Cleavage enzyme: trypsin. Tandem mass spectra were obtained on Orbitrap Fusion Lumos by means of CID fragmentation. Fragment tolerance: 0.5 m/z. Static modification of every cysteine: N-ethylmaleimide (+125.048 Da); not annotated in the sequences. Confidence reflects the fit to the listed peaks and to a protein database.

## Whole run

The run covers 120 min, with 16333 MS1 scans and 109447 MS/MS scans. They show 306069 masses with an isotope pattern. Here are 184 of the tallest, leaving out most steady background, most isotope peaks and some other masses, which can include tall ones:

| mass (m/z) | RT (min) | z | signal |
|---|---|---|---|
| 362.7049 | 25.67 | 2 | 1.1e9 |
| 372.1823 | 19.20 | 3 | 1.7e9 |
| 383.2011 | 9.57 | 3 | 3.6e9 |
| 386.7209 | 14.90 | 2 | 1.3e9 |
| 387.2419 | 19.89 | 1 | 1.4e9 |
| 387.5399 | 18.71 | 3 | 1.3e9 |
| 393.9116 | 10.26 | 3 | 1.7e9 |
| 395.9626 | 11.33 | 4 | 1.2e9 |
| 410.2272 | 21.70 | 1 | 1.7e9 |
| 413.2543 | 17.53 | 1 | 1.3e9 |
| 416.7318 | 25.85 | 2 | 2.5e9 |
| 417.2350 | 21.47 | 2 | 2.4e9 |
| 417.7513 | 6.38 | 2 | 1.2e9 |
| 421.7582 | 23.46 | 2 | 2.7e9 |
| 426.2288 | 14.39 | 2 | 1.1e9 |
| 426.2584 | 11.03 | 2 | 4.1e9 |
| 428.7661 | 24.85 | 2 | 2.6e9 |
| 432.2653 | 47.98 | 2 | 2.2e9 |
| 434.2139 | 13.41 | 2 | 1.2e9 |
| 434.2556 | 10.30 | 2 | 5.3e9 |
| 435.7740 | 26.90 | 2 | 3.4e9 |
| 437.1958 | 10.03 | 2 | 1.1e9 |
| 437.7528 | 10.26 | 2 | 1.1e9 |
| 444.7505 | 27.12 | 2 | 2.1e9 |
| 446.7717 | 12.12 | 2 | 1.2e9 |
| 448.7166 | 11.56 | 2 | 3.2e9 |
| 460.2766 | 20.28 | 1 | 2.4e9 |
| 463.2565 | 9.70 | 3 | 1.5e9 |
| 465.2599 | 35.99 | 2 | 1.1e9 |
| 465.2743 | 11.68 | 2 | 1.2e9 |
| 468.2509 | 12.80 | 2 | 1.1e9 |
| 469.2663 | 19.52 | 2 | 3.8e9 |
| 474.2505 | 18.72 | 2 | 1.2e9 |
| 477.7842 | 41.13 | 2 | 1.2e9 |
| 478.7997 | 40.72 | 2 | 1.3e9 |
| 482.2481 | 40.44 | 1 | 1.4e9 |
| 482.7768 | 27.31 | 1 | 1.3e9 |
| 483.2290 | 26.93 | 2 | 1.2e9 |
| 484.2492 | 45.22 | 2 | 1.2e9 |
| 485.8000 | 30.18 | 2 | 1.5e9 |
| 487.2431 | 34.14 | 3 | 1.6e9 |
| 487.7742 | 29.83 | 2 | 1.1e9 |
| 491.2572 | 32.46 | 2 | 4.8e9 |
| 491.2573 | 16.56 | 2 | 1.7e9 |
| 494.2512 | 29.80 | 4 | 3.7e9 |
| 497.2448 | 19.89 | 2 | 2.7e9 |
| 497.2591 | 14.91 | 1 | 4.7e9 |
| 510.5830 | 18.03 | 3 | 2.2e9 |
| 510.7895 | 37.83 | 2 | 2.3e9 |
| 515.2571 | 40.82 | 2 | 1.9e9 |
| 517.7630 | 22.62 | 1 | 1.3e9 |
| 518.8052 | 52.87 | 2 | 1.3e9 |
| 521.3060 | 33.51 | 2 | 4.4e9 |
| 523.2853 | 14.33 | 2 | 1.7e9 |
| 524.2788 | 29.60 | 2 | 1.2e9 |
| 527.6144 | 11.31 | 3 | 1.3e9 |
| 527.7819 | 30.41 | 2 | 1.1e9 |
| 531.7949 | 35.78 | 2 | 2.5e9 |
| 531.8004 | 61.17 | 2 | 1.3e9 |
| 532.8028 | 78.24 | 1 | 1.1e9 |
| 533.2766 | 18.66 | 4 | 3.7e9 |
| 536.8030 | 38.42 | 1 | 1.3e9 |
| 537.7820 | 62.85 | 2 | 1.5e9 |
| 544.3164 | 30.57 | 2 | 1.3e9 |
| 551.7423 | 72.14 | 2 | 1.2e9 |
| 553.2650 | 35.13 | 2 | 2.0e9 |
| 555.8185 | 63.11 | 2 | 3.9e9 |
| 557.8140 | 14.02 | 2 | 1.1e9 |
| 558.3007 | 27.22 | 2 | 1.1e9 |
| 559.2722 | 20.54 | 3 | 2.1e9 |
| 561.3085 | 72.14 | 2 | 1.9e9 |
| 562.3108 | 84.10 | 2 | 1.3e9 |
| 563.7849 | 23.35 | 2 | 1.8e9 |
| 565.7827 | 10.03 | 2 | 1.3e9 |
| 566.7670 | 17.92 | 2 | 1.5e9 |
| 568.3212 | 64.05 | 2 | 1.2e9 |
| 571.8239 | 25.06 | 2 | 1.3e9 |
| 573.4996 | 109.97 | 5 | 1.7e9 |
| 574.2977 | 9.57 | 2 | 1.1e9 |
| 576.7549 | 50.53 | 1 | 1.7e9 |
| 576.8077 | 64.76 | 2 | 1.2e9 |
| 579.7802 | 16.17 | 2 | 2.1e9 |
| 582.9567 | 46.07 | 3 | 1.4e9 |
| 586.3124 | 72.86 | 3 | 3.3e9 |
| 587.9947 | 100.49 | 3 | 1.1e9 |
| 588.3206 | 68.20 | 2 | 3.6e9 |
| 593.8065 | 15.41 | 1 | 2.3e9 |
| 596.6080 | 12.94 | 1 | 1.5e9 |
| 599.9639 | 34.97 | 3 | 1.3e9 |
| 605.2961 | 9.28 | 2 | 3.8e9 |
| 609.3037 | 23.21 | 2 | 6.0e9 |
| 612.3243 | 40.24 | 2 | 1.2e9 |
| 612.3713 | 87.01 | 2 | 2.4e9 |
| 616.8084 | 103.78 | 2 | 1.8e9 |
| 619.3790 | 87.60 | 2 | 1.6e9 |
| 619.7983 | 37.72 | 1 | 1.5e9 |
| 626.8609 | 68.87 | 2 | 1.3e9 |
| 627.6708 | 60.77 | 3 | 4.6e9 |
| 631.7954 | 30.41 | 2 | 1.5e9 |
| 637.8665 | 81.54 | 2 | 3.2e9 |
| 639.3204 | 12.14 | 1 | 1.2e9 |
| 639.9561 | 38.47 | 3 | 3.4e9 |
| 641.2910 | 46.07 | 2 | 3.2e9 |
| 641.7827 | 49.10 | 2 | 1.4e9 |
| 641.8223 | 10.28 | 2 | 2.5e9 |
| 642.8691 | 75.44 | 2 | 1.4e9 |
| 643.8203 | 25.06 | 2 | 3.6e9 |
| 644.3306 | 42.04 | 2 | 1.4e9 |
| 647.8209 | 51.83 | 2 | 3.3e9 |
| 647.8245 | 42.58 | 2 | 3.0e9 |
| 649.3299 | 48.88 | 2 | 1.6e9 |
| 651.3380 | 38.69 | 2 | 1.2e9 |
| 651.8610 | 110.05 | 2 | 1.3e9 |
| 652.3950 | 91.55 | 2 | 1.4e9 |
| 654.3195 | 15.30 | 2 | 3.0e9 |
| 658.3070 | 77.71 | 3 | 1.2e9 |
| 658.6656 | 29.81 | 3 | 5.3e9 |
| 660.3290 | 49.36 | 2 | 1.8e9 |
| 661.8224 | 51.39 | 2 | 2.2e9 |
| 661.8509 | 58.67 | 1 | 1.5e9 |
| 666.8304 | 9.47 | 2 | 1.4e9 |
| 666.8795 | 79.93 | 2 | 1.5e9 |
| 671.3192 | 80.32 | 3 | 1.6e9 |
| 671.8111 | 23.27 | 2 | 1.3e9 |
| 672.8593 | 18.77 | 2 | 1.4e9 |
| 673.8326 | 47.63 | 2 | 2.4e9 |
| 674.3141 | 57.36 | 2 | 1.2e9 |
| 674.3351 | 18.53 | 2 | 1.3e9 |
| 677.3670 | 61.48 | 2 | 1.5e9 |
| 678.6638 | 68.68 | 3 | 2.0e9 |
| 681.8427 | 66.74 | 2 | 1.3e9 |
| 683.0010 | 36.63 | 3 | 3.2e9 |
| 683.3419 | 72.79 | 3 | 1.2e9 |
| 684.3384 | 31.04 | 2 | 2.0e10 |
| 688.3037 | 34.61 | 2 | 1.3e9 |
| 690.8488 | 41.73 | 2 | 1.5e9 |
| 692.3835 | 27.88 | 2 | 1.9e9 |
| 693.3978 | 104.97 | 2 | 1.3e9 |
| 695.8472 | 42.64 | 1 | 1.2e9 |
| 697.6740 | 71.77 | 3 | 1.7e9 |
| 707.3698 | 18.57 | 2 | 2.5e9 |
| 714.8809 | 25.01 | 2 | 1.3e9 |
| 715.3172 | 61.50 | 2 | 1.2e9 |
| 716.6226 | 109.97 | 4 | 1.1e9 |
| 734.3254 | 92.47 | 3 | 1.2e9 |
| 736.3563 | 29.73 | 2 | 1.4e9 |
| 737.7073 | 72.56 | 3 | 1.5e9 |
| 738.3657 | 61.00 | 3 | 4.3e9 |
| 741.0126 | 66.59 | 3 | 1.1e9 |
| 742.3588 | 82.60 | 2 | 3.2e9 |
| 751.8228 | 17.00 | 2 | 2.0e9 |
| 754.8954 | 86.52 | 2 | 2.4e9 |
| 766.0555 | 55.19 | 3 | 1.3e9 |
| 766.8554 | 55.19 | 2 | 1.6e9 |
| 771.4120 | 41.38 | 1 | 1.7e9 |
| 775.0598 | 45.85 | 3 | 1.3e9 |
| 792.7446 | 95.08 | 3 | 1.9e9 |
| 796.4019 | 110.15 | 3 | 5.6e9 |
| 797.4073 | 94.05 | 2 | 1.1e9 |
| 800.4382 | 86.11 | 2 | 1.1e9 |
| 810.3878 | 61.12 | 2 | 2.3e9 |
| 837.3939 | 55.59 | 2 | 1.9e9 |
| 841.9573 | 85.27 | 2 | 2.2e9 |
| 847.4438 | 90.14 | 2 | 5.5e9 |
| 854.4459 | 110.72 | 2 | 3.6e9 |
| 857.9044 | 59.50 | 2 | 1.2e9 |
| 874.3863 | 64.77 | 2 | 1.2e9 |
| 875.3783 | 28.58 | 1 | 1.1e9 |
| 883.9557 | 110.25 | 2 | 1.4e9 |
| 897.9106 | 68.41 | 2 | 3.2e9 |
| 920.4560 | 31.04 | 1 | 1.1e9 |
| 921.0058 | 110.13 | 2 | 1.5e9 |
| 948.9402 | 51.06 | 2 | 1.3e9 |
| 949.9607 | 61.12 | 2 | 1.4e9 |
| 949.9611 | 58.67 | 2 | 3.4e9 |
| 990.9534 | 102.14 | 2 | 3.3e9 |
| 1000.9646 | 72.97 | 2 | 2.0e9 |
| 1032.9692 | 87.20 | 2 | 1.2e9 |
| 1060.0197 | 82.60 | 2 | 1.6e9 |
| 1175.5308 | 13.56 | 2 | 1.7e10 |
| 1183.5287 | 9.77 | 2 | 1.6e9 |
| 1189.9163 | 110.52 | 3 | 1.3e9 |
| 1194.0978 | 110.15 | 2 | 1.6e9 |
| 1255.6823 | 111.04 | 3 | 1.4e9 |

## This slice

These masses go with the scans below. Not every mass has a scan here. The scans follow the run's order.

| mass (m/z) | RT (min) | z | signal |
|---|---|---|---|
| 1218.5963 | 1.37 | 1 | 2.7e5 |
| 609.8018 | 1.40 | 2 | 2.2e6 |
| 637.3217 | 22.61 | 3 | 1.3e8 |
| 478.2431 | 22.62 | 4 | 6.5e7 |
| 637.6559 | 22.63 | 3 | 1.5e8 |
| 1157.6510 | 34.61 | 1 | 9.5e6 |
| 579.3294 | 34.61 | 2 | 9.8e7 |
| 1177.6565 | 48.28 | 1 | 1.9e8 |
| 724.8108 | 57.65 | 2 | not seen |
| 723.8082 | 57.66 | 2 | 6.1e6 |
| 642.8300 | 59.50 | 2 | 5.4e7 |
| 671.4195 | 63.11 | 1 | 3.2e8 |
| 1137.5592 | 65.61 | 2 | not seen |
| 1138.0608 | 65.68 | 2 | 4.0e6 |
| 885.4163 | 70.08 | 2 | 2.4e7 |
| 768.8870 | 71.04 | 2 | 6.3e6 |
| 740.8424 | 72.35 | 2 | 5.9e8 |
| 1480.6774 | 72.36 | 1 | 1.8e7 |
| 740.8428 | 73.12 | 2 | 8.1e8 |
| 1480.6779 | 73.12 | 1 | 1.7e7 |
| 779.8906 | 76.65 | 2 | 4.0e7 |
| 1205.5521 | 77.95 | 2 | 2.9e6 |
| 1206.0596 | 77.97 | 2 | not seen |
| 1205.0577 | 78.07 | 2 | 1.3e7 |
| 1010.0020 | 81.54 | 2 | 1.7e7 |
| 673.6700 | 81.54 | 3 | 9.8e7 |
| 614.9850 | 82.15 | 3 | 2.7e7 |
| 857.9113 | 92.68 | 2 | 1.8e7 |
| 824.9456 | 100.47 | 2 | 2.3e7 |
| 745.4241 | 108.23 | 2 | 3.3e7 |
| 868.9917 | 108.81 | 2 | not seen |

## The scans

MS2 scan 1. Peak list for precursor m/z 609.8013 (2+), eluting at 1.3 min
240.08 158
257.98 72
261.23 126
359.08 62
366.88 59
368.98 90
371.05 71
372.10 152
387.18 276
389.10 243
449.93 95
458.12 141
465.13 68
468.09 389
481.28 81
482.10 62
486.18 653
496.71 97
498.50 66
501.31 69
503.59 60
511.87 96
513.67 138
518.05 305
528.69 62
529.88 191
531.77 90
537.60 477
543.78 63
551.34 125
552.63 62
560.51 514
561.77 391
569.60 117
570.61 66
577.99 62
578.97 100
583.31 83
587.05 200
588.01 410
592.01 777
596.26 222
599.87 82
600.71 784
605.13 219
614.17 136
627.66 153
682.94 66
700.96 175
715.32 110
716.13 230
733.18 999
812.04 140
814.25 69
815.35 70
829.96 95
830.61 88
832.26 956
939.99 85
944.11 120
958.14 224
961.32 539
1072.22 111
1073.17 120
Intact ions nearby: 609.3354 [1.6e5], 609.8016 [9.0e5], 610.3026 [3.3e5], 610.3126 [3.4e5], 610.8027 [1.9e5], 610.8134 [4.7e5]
Proposed sequence: GSIEVQSEQNK (confidence 0.99)
Fragment matches: b3-H2O at 240.08; b3 at 257.98; a4 at 359.08; b4-H2O at 368.98; y3-H2O at 371.05; y3-NH3 at 372.10; b4 at 387.18; y3 at 389.10; a5 at 458.12; b5-H2O at 468.09; y8²⁺ at 481.28; b5 at 486.18; y4 at 518.05; y9-H2O²⁺ at 528.69; y9²⁺ at 537.60; b6-H2O at 596.26; parent-H2O²⁺ at 600.71; y5 at 605.13; b6 at 614.17; y6-NH3 at 716.13; y6 at 733.18; y7-H2O at 814.25; y7-NH3 at 815.35; y7 at 832.26; y8 at 961.32; b10 at 1072.22

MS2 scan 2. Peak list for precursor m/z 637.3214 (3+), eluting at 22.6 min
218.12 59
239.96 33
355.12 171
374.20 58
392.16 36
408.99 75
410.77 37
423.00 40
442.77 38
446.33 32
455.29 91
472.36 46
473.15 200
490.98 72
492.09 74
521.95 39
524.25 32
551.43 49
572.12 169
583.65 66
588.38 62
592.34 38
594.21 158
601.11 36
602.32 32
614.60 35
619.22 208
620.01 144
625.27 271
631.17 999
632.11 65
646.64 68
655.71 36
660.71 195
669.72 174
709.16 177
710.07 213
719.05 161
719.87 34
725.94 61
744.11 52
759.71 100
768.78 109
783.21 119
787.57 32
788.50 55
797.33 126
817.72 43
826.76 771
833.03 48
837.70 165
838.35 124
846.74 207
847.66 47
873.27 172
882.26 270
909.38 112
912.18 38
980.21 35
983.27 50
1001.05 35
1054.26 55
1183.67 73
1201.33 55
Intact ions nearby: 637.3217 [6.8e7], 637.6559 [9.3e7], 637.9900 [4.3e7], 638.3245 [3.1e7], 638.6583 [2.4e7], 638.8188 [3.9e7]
Proposed sequence: EQSGGREWAAEHVVGVAK (confidence 0.99)
Fragment matches: y2 at 218.12; b2-H2O at 239.96; y7²⁺ at 355.12; y4 at 374.20; y9²⁺ at 455.29; y5 at 473.15; b9-H2O²⁺ at 492.09; y6 at 572.12; y11²⁺ at 583.65; y17³⁺ at 594.21; b11²⁺ at 601.11; parent-H2O³⁺ at 631.17; b12-H2O²⁺ at 660.71; b12²⁺ at 669.72; y7 at 709.16; b13²⁺ at 719.05; b7 at 744.11; b14-H2O²⁺ at 759.71; b14²⁺ at 768.78; y15²⁺ at 783.21; b15²⁺ at 797.33; y16²⁺ at 826.76; b16-H2O²⁺ at 837.70; y8 at 838.35; b16²⁺ at 846.74; b17-H2O²⁺ at 873.27; b17²⁺ at 882.26; y9 at 909.38; b8-H2O at 912.18; b9-H2O at 983.27; b11 at 1201.33

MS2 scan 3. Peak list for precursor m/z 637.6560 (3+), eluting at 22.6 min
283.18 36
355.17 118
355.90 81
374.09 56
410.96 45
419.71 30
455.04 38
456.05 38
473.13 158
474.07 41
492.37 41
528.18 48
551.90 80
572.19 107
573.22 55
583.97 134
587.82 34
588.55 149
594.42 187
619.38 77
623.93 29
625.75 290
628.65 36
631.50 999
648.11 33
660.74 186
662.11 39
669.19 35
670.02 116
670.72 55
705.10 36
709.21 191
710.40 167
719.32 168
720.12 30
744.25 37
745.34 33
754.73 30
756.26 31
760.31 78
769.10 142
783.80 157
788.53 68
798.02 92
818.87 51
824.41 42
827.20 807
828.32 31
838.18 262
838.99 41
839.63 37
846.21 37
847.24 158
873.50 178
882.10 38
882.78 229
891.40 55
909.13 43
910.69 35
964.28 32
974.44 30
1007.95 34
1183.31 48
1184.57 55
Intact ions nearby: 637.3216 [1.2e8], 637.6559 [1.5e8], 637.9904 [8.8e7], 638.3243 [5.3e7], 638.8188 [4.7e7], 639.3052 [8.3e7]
Proposed sequence: EQSGGREWAAEHVVGVAK via the M+1 peak (confidence 0.99)
Fragment matches: y7²⁺ at 355.17; y4 at 374.09; y5 at 473.13; y5 isotope at 474.07; y16³⁺ at 551.90; y6 at 572.19; y11²⁺ at 583.97; y17³⁺ at 594.42; parent-H2O³⁺ at 631.50; y12²⁺ at 648.11; b12-H2O²⁺ at 660.74; b12²⁺ at 670.02; y7 at 709.21; b13²⁺ at 719.32; b7 at 744.25; y14²⁺ at 754.73; b14²⁺ at 769.10; y15²⁺ at 783.80; y16²⁺ at 827.20; y8 at 838.18; y8 isotope at 838.99; b16²⁺ at 847.24; b17-H2O²⁺ at 873.50; b11-H2O at 1183.31

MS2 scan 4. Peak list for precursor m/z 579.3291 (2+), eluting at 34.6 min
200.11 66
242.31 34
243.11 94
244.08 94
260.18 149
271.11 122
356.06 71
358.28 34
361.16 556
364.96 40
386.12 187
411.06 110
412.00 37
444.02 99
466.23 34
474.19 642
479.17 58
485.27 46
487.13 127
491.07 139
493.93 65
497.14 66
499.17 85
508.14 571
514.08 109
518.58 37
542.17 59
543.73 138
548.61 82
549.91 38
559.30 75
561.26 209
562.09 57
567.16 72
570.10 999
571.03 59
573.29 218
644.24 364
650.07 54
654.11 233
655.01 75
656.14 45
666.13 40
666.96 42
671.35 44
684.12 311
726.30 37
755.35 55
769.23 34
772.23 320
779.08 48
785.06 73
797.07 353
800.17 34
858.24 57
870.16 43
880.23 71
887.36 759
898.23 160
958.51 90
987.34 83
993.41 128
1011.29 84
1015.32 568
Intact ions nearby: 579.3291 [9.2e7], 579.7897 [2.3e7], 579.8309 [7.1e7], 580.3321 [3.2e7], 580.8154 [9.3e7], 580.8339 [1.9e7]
Proposed sequence: AAGADQAVLTLK (confidence 0.99)
Fragment matches: b3 at 200.11; y2-NH3 or a4 at 243.11; y2 at 260.18; b4 at 271.11; y3 at 361.16; b5 at 386.12; y8²⁺ at 444.02; y4 at 474.19; b6-NH3 at 497.14; y10-H2O²⁺ at 499.17; y10²⁺ at 508.14; b6 at 514.08; y11²⁺ at 543.73; b7-H2O at 567.16; parent-H2O²⁺ at 570.10; y5 at 573.29; y6 at 644.24; b8-H2O at 666.13; b8 at 684.12; y7-NH3 at 755.35; a9 at 769.23; y7 at 772.23; b9 at 797.07; b10-H2O at 880.23; y8 at 887.36; b10 at 898.23; y9 at 958.51; b11-H2O at 993.41; b11 at 1011.29; y10 at 1015.32

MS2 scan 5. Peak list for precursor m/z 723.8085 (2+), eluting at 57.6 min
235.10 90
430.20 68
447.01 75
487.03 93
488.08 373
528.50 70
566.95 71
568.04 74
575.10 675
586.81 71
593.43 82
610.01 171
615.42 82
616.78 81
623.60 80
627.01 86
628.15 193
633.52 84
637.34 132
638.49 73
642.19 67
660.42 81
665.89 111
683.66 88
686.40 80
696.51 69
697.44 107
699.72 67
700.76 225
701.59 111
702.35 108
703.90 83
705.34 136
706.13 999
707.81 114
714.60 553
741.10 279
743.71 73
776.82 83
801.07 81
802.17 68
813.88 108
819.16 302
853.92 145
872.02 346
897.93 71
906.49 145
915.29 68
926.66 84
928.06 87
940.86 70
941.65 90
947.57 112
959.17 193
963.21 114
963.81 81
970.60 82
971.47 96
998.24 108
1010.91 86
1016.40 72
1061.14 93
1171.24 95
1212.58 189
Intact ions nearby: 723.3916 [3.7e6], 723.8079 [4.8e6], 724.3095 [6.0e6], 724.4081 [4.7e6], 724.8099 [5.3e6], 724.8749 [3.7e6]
Proposed sequence: SFDDYIMSPDEK (confidence 0.99)
Fragment matches: b2 at 235.10; b4-H2O at 447.01; y4 at 488.08; y5 at 575.10; b5-H2O at 610.01; b5 at 628.15; y6 at 706.13; parent-H2O²⁺ at 714.60; b6 at 741.10; y7 at 819.16; b7 at 872.02; b8 at 959.17; b10 at 1171.24; y10 at 1212.58

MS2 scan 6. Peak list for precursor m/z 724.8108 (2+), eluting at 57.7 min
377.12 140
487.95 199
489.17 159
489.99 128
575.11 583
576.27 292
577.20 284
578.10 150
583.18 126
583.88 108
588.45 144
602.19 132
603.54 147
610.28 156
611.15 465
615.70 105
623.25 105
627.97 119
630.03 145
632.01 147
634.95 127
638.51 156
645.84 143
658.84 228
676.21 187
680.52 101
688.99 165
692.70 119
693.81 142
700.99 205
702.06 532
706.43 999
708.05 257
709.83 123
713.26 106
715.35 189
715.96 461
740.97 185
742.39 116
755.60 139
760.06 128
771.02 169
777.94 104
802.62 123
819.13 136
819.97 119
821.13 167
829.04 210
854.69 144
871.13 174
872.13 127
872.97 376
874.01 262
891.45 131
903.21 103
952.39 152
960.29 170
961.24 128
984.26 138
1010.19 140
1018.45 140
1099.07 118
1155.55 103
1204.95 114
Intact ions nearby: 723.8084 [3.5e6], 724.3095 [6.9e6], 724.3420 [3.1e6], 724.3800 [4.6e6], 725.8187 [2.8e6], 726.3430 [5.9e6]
Proposed sequence: SFDDYIMSPDEK via the M+2 peak (confidence 0.50)
Fragment matches: y4 at 487.95; y5 at 575.11; y5 isotope at 576.27; b5 at 627.97; y6 at 706.43; b6 at 740.97; y7 at 819.13

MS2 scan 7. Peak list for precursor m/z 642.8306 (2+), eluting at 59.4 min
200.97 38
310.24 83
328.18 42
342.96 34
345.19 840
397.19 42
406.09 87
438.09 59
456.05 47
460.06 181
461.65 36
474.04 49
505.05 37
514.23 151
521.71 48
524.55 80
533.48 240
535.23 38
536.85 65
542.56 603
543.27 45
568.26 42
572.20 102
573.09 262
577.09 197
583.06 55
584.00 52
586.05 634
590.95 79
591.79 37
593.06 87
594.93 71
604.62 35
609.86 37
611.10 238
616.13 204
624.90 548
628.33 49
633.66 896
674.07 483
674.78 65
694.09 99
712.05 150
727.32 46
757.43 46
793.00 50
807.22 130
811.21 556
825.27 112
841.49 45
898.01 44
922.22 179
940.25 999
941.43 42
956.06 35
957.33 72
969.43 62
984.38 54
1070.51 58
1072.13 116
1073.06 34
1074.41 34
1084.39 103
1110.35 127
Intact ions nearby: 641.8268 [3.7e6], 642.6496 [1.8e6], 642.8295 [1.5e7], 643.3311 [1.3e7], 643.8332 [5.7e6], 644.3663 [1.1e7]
Proposed sequence: LSGSEHTIDGIR (confidence 0.99)
Fragment matches: b2 at 200.97; y3 or b4 at 345.19; y7²⁺ at 406.09; b5-H2O at 456.05; y4 at 460.06; b5 at 474.04; y9²⁺ at 514.23; y10²⁺ at 542.56; y5 at 573.09; y11-H2O²⁺ at 577.09; a6 at 583.06; y11²⁺ at 586.05; b6-H2O at 593.06; b6 at 611.10; parent-H2O²⁺ at 633.66; y6 at 674.07; b7-H2O at 694.09; b7 at 712.05; b8-H2O at 807.22; y7 at 811.21; b8 at 825.27; b9-H2O or y8-H2O at 922.22; y8 or b9 at 940.25; y10 at 1084.39; b11 at 1110.35

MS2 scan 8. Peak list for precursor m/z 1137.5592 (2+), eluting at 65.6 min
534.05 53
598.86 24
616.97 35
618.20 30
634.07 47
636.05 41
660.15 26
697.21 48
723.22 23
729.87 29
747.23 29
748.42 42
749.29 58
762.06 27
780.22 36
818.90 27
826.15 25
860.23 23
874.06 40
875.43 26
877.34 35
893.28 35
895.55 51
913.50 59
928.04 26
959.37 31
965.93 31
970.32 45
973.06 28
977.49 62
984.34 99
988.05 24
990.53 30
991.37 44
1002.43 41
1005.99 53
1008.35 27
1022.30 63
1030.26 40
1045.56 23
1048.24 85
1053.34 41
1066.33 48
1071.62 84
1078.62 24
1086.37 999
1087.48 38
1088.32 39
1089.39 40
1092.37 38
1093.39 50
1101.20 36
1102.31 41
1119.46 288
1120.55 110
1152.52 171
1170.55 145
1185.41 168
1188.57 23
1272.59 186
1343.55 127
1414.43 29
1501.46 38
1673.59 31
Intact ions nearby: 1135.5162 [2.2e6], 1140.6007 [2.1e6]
Proposed sequence: VTTVTVATSAASVPYEYSENGK (confidence 0.99)
Fragment matches: y5 at 534.05; y6 at 697.21; y7 at 826.15; b9 at 860.23; b10-H2O at 913.50; b11-H2O at 984.34; b11 at 1002.43; b12-H2O at 1071.62; y9 at 1086.37; y9 isotope at 1087.48; b12 at 1089.39; b13-H2O at 1170.55; y10 at 1185.41; b13 at 1188.57; y11 at 1272.59; y12 at 1343.55; y16 at 1673.59

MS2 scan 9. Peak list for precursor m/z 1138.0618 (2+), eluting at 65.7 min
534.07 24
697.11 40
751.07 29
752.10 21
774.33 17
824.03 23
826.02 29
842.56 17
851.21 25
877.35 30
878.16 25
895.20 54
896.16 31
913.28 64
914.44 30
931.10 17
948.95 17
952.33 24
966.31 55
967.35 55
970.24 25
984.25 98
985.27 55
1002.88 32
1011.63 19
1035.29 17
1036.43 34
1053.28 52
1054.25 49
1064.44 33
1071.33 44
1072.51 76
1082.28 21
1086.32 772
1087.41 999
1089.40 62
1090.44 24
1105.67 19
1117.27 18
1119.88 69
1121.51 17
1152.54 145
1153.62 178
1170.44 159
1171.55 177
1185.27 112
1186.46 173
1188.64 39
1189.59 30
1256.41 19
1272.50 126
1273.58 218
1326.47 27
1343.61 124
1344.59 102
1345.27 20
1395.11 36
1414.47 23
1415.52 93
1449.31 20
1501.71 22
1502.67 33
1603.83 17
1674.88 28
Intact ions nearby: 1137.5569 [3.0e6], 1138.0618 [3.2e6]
Proposed sequence: VTTVTVATSAASVPYEYSENGK via the M+1 peak (confidence 0.85)
Fragment matches: y5 at 534.07; y6 at 697.11; b10-H2O at 913.28; b10-H2O isotope at 914.44; b11-H2O at 984.25; b11-H2O isotope at 985.27; b12-H2O at 1071.33; y9 at 1086.32; b12 at 1089.40; b12 isotope at 1090.44; b13-H2O at 1170.44; y10 at 1185.27; b13 at 1188.64; b13 isotope at 1189.59; y11 at 1272.50; y12-NH3 at 1326.47; y12 at 1343.61; y12 isotope at 1344.59; y13 at 1414.47; y14 at 1501.71

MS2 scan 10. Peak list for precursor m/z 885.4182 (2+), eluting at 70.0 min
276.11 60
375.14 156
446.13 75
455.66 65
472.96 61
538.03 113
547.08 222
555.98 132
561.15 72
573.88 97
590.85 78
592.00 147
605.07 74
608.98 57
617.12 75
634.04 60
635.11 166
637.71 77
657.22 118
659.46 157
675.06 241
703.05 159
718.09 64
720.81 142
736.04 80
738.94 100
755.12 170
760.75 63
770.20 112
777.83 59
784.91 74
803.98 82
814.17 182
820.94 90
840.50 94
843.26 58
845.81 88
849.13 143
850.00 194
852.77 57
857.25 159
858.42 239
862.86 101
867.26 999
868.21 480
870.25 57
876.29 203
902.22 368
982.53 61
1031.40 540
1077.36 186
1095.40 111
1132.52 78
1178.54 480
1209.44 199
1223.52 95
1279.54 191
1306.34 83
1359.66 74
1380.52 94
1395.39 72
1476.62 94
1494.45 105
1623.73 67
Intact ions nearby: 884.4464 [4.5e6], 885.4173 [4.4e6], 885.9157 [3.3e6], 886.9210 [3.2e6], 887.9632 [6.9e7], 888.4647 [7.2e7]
Proposed sequence: EMETTFENLQTAVEK (confidence 0.99)
Fragment matches: y2 at 276.11; y3 at 375.14; y4 at 446.13; b4-H2O at 472.96; y5 at 547.08; b5 at 592.00; y6-H2O at 657.22; y6 at 675.06; b6 at 738.94; y13²⁺ at 755.12; y14²⁺ at 820.94; parent-H2O²⁺ at 876.29; y8 at 902.22; y9 at 1031.40; b9-H2O at 1077.36; b9 at 1095.40; y10 at 1178.54; b10 at 1223.52; y11 at 1279.54; b11-H2O at 1306.34; y12 at 1380.52; b12 at 1395.39; b13-H2O at 1476.62; b13 at 1494.45

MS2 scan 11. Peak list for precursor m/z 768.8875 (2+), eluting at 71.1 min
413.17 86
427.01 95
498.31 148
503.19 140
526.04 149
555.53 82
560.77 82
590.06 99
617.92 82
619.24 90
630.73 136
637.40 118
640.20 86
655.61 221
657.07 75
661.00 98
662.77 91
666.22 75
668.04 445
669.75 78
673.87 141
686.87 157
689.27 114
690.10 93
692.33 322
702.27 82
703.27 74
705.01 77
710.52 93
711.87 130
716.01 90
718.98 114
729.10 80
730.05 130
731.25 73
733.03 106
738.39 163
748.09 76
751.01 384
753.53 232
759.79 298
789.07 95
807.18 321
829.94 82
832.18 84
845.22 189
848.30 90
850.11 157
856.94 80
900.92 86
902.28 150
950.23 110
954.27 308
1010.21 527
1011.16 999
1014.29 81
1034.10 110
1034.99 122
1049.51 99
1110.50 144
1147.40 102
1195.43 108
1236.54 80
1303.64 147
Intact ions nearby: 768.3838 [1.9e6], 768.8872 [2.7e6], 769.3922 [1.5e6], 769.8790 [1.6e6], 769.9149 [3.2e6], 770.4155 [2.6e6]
Proposed sequence: LIAEVGFDPEYGAR (confidence 0.99)
Fragment matches: b4 at 427.01; b5 at 526.04; y12²⁺ at 655.61; y6 at 692.33; b7 at 730.05; b7 isotope at 731.25; parent-H2O²⁺ at 759.79; y7 at 807.18; b8 at 845.22; y8 at 954.27; y9 at 1011.16; y10 at 1110.50

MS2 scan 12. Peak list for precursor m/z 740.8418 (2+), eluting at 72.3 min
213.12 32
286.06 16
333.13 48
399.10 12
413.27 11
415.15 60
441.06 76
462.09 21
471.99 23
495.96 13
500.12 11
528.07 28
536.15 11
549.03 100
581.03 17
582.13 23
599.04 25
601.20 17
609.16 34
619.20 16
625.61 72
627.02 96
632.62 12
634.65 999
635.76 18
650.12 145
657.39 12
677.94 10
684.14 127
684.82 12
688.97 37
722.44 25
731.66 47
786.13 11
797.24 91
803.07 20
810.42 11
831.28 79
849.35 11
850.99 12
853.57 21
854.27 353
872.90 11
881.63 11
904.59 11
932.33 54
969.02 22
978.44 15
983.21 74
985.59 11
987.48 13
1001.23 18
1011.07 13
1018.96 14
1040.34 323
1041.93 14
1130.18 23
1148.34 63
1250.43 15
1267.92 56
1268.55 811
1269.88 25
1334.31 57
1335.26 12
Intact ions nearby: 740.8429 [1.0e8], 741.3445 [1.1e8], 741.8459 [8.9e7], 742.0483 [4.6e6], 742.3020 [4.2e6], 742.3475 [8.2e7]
Proposed sequence: LVCGEGFTSEWK (confidence 0.99)
Fragment matches: b2 at 213.12; y2 at 333.13; b3 at 441.06; y3 at 462.09; y4 at 549.03; a5 at 599.04; b5-H2O at 609.16; y10-H2O²⁺ at 625.61; b5 at 627.02; y10²⁺ at 634.65; y5 at 650.12; b6 at 684.14; parent-H2O²⁺ at 731.66; y6 at 797.24; b7 at 831.28; y7 at 854.27; b8 at 932.33; y8 at 983.21; y9 at 1040.34; b10-H2O at 1130.18; b10 at 1148.34; y10 at 1268.55; b11 at 1334.31; b11 isotope at 1335.26

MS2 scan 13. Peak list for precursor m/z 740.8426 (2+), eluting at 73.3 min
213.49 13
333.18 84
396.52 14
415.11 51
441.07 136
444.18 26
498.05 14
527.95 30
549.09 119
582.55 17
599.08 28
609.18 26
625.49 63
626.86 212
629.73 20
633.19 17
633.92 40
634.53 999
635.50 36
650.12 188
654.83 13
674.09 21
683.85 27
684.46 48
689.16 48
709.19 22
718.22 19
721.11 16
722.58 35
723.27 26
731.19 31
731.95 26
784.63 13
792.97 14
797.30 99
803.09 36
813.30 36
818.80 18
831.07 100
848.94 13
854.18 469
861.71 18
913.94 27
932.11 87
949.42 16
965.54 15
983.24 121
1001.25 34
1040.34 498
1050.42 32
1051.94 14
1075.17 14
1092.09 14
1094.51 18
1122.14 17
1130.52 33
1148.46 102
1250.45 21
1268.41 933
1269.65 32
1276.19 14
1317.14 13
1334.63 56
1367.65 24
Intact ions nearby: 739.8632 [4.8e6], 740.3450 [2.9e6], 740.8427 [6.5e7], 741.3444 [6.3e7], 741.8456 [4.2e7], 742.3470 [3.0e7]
Same precursor as scan 12. Shared peaks include that scan's y4, y5, y6, y7, y8, y9, y10 and y10²⁺.
Proposed sequence: LVCGEGFTSEWK (confidence 0.99)
Fragment matches: y2 at 333.18; b3 at 441.07; y3-H2O at 444.18; y4 at 549.09; a5 at 599.08; b5-H2O at 609.18; b5 at 626.86; y10²⁺ at 634.53; y5 at 650.12; y6 at 797.30; b7-H2O at 813.30; b7 at 831.07; y7 at 854.18; b8 at 932.11; y8 at 983.24; b9-H2O at 1001.25; y9 at 1040.34; b10-H2O at 1130.52; b10 at 1148.46; y10-H2O at 1250.45; y10 at 1268.41; b11 at 1334.63; y11 at 1367.65

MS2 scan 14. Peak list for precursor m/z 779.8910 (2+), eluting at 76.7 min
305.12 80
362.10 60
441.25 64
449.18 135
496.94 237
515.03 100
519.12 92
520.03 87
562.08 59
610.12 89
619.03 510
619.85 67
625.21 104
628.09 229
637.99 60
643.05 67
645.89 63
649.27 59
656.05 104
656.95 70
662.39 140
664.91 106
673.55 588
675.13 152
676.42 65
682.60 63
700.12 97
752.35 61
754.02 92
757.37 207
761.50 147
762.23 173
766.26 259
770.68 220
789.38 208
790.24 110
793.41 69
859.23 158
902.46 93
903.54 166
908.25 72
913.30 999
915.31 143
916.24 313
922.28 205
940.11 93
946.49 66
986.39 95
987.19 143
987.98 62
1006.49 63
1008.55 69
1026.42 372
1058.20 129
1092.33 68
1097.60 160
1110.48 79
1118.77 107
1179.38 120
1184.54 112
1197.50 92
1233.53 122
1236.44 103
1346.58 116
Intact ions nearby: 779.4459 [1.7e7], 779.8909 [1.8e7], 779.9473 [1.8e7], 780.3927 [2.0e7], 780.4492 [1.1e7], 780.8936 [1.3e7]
Proposed sequence: EGTSSAIFFGLSGTGK (confidence 0.99)
Fragment matches: y3 at 305.12; y4 at 362.10; y5 at 449.18; b6-H2O at 515.03; y6 at 562.08; y7 at 619.03; y7 isotope at 619.85; b7-H2O at 628.09; y8 at 766.26; parent-H2O²⁺ at 770.68; b8 at 793.41; y9 at 913.30; b9-H2O at 922.28; y10-H2O at 1008.55; y10 at 1026.42; b11-H2O at 1092.33; y11 at 1097.60; b11 at 1110.48; b12-H2O at 1179.38; y12 at 1184.54; b12 at 1197.50; b13-H2O at 1236.44

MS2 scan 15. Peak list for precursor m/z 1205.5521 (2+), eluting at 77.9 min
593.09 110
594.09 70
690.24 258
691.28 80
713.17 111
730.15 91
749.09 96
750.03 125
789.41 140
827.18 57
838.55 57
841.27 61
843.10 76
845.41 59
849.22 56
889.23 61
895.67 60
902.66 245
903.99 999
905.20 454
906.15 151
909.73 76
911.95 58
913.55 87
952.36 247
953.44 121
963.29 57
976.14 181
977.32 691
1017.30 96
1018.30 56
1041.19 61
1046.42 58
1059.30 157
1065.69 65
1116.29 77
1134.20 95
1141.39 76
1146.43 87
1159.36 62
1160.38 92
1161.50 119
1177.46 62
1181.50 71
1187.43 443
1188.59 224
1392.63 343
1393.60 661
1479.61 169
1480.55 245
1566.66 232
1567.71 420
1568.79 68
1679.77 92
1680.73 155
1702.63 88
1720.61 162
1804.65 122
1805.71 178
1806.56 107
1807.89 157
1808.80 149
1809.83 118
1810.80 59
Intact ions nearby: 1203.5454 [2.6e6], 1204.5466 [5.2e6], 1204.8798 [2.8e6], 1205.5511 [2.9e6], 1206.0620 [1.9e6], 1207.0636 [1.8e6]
Proposed sequence: no confident match

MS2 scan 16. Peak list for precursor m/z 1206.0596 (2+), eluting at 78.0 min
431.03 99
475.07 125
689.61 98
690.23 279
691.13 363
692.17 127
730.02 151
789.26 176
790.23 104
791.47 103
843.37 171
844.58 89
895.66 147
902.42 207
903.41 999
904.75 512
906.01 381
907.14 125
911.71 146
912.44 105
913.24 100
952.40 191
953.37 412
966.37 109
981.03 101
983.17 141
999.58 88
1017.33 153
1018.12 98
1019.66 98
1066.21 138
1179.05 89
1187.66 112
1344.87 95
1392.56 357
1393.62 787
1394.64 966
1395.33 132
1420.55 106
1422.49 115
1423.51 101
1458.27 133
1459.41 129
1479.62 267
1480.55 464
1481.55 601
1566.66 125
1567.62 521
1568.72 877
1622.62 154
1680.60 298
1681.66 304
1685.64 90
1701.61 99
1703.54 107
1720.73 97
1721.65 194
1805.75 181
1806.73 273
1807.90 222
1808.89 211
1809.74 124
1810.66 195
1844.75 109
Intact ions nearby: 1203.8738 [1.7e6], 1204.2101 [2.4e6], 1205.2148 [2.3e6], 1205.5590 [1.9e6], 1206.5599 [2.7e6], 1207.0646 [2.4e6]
Proposed sequence: SSDYNYLSSPDDIYVSQSQIK via the M+2 peak (confidence 0.75); alternatively SSDYNYLSSPDDIYVSQ(+0.98)SQIK via the M+1 peak (confidence 0.10)
Fragment matches (first sequence): y4 at 475.07; y6 at 690.23; b6 at 730.02; y7 at 789.26; y7 isotope at 790.23; b7 at 843.37; y8 at 952.40; b9 at 1017.33; y12 at 1392.56; y13 at 1479.62; y14 at 1566.66; b15-H2O at 1701.61; b16 at 1806.73; b16 isotope at 1807.90

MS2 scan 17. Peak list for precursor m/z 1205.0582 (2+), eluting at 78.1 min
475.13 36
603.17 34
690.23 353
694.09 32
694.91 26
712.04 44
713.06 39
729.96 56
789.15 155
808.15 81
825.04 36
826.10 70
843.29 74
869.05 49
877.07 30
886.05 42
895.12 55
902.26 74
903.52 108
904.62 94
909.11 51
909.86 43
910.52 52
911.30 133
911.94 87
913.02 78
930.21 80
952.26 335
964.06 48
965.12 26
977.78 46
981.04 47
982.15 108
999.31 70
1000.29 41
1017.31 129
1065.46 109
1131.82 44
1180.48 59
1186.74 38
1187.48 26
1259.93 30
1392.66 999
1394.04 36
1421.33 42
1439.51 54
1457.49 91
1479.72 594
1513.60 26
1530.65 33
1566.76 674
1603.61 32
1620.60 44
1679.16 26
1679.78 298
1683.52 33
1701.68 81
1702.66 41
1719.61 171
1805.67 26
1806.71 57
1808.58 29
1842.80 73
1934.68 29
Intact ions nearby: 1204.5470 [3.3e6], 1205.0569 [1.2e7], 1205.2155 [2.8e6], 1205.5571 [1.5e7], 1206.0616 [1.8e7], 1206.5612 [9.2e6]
Proposed sequence: SSDYNYLSSPDDIYVSQSQIK (confidence 0.99)
Fragment matches: y4 at 475.13; y5 at 603.17; y6 at 690.23; b6-H2O at 712.04; y7 at 789.15; b7-NH3 at 826.10; b7 at 843.29; a8 at 902.26; b8 at 930.21; y8 at 952.26; b9-H2O at 999.31; b9 at 1017.31; y9 at 1065.46; y10 at 1180.48; y12 at 1392.66; b13-H2O at 1439.51; b13 at 1457.49; y13 at 1479.72; y14 at 1566.76; b14-NH3 at 1603.61; b14 at 1620.60; y15 at 1679.78; b15-H2O at 1701.68; b15 at 1719.61; b16 at 1806.71; y16 at 1842.80; b17 at 1934.68

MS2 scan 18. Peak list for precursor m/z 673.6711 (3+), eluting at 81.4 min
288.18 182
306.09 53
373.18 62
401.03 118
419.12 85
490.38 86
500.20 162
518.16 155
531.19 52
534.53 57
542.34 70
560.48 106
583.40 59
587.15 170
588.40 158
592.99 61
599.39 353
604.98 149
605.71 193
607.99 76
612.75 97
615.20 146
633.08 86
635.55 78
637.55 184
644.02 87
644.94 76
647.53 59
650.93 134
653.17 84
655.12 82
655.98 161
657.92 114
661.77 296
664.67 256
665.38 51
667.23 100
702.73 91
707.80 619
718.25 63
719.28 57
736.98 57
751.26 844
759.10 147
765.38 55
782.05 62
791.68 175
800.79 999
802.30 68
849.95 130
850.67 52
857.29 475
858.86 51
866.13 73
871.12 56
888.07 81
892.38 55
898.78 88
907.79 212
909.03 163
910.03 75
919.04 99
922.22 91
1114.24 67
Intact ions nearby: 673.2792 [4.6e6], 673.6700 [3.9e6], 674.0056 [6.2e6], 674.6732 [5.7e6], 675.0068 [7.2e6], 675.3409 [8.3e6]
Proposed sequence: GFTIVSGGTDNHSMLVDLR (confidence 0.99)
Fragment matches: y2 at 288.18; b3 at 306.09; b4-H2O at 401.03; b4 at 419.12; b5-H2O at 500.20; b5 at 518.16; b6-H2O at 587.15; y17³⁺ at 605.71; y5 at 615.20; b13²⁺ at 637.55; y11²⁺ at 650.93; b14²⁺ at 702.73; y13²⁺ at 707.80; y14²⁺ at 751.26; b15²⁺ at 759.10; y15²⁺ at 800.79; b9-H2O at 802.30; y16²⁺ at 857.29; y17²⁺ at 907.79

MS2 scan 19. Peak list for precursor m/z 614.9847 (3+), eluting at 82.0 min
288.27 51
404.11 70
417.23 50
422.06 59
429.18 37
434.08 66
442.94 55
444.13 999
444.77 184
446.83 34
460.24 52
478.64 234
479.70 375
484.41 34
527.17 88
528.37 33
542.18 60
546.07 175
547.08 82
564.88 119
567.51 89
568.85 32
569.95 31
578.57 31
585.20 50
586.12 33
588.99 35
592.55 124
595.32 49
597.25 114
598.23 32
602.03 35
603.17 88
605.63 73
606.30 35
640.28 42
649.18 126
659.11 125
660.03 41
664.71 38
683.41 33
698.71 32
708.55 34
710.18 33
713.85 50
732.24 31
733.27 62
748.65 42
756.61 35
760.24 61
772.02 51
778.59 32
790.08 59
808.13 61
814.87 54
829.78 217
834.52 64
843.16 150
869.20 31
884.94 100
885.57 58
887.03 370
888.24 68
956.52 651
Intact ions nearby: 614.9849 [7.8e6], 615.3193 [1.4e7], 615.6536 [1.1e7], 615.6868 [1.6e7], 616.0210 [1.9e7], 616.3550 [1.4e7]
Proposed sequence: AIAYHDTIAPMLEEIR (confidence 0.99)
Fragment matches: y7²⁺ at 444.13; b9²⁺ at 478.64; y8²⁺ at 479.70; b10²⁺ or y9-H2O²⁺ at 527.17; y4 at 546.07; y4 isotope at 547.08; b11²⁺ at 592.55; b12²⁺ at 649.18; y5 at 659.11; y5 isotope at 660.03; y6 at 790.08; y14²⁺ at 829.78; b9 at 956.52

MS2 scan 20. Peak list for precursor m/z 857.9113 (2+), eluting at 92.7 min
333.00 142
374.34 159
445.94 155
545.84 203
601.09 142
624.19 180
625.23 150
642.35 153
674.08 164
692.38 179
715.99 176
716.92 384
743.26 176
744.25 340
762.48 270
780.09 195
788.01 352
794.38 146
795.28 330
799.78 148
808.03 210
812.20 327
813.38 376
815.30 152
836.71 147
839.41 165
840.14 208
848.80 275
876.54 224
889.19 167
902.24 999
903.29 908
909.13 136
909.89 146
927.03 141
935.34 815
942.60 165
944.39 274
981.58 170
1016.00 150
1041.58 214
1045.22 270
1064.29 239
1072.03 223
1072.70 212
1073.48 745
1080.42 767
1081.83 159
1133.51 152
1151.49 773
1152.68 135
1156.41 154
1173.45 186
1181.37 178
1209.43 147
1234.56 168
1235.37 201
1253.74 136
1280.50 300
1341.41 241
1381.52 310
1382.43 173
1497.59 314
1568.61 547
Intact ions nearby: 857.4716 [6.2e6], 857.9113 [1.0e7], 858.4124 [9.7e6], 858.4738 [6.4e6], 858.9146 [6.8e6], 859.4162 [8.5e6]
Proposed sequence: YGLTESEFNDILDAK (confidence 0.99)
Fragment matches: y3 at 333.00; parent-H2O²⁺ at 848.80; y8 at 935.34; y9 at 1064.29; y10-H2O at 1133.51; y10 at 1151.49; y10 isotope at 1152.68; b10 at 1156.41; y11 at 1280.50; y12 at 1381.52; y12 isotope at 1382.43; b13 at 1497.59; b14 at 1568.61

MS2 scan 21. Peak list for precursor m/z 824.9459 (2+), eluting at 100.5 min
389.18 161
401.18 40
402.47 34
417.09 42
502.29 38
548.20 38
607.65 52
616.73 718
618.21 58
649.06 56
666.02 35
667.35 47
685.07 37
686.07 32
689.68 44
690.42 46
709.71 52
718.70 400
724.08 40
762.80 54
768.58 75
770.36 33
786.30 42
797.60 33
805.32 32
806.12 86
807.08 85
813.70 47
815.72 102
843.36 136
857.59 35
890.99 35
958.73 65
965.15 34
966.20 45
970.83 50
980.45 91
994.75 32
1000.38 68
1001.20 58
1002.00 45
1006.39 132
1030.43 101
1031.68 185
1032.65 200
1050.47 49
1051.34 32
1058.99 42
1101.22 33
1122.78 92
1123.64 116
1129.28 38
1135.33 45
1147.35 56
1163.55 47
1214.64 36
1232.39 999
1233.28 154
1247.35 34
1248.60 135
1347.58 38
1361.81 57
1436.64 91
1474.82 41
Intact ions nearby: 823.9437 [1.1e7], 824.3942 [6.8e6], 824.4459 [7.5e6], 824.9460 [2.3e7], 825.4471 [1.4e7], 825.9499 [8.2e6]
Proposed sequence: IVGFPEYGHTFILR (confidence 0.99)
Fragment matches: a4 at 389.18; y3 at 401.18; b4 at 417.09; y4 at 548.20; y10²⁺ at 616.73; y11²⁺ at 690.42; y12²⁺ at 718.70; y6 at 786.30; b7 at 806.12; parent-H2O²⁺ at 815.72; y7 at 843.36; b9 at 1000.38; y8 at 1006.39; y10-H2O at 1214.64; y10 at 1232.39; y10 isotope at 1233.28; b11 at 1248.60; y12 at 1436.64; b13 at 1474.82

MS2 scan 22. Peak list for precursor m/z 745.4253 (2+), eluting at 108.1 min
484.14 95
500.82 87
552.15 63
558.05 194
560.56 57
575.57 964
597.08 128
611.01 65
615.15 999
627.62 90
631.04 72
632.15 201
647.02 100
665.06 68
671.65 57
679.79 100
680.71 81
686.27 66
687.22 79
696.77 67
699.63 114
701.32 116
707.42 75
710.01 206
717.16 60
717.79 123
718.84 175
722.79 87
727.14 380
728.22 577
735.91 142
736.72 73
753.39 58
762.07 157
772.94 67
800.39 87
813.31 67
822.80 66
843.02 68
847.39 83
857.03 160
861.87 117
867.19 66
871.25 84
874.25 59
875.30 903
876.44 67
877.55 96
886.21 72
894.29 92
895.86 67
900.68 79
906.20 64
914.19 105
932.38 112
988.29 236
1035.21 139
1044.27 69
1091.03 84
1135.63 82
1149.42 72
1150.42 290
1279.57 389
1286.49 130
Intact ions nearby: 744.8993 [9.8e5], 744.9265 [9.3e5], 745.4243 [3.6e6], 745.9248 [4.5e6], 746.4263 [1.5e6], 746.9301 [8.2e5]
Proposed sequence: PIGSFLFLGPTGVGK (confidence 0.85); alternatively PLGSFLFLGPTGVGK (confidence 0.15)
Fragment matches (first sequence): b5-H2O at 484.14; y6 at 558.05; b6-H2O or y7-H2O at 597.08; y7 or b6 at 615.15; y14²⁺ at 696.77; y8 at 728.22; y9 at 875.30; y9 isotope at 876.44; b9 at 932.38; y10 at 988.29; y13 at 1279.57; b13 at 1286.49

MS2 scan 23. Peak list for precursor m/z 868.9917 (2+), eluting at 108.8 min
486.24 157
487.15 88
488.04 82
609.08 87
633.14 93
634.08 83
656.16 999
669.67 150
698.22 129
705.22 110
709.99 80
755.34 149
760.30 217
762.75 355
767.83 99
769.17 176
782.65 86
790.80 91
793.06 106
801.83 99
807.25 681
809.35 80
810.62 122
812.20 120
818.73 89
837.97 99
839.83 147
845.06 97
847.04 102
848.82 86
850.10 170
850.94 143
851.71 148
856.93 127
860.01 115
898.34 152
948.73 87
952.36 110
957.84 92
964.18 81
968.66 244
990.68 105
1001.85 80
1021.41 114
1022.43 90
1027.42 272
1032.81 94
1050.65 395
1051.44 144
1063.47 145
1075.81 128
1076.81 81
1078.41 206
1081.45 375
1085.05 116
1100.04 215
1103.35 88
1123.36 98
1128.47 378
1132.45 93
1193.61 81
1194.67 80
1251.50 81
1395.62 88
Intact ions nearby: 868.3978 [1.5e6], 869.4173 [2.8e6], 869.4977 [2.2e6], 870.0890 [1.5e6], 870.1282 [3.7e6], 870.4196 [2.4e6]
Proposed sequence: VLEGPITEEIPASILR (confidence 0.99)
Fragment matches: b6 at 609.08; y6 at 656.16; y13²⁺ at 698.22; b7 at 709.99; y14²⁺ at 762.75; y7 at 769.17; parent-H2O²⁺ at 860.01; y8 at 898.34; y9 at 1027.42; b10-H2O at 1063.47; b10 at 1081.45; y10 at 1128.47; y13 at 1395.62

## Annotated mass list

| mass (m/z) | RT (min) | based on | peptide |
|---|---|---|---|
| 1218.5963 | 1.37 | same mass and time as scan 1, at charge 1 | GSIEVQSEQNK |
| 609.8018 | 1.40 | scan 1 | GSIEVQSEQNK |
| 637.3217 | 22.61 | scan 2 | EQSGGREWAAEHVVGVAK |
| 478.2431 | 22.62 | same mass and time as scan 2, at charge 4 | EQSGGREWAAEHVVGVAK |
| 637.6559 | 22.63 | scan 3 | EQSGGREWAAEHVVGVAK via the M+1 peak |
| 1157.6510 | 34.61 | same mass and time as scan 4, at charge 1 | AAGADQAVLTLK |
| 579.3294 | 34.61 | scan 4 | AAGADQAVLTLK |
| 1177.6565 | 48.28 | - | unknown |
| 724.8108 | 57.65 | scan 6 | SFDDYIMSPDEK via the M+2 peak (uncertain) |
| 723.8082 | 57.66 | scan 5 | SFDDYIMSPDEK |
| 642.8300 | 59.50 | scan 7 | LSGSEHTIDGIR |
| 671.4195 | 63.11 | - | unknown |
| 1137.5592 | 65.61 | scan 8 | VTTVTVATSAASVPYEYSENGK |
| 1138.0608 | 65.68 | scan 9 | VTTVTVATSAASVPYEYSENGK via the M+1 peak |
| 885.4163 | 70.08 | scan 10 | EMETTFENLQTAVEK |
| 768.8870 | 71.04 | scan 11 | LIAEVGFDPEYGAR |
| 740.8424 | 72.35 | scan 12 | LVCGEGFTSEWK |
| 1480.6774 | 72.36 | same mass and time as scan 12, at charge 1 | LVCGEGFTSEWK |
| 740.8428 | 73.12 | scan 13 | LVCGEGFTSEWK |
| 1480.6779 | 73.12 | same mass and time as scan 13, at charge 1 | LVCGEGFTSEWK |
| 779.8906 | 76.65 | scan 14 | EGTSSAIFFGLSGTGK |
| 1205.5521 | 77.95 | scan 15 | unknown |
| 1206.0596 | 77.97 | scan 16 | SSDYNYLSSPDDIYVSQSQIK via the M+2 peak (uncertain) |
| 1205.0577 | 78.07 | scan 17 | SSDYNYLSSPDDIYVSQSQIK |
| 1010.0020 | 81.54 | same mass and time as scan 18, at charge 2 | GFTIVSGGTDNHSMLVDLR |
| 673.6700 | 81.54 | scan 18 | GFTIVSGGTDNHSMLVDLR |
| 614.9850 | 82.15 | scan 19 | AIAYHDTIAPMLEEIR |
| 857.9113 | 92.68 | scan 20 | YGLTESEFNDILDAK |
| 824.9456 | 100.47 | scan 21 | IVGFPEYGHTFILR |
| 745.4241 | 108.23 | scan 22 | PIGSFLFLGPTGVGK |
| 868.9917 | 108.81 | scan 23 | VLEGPITEEIPASILR |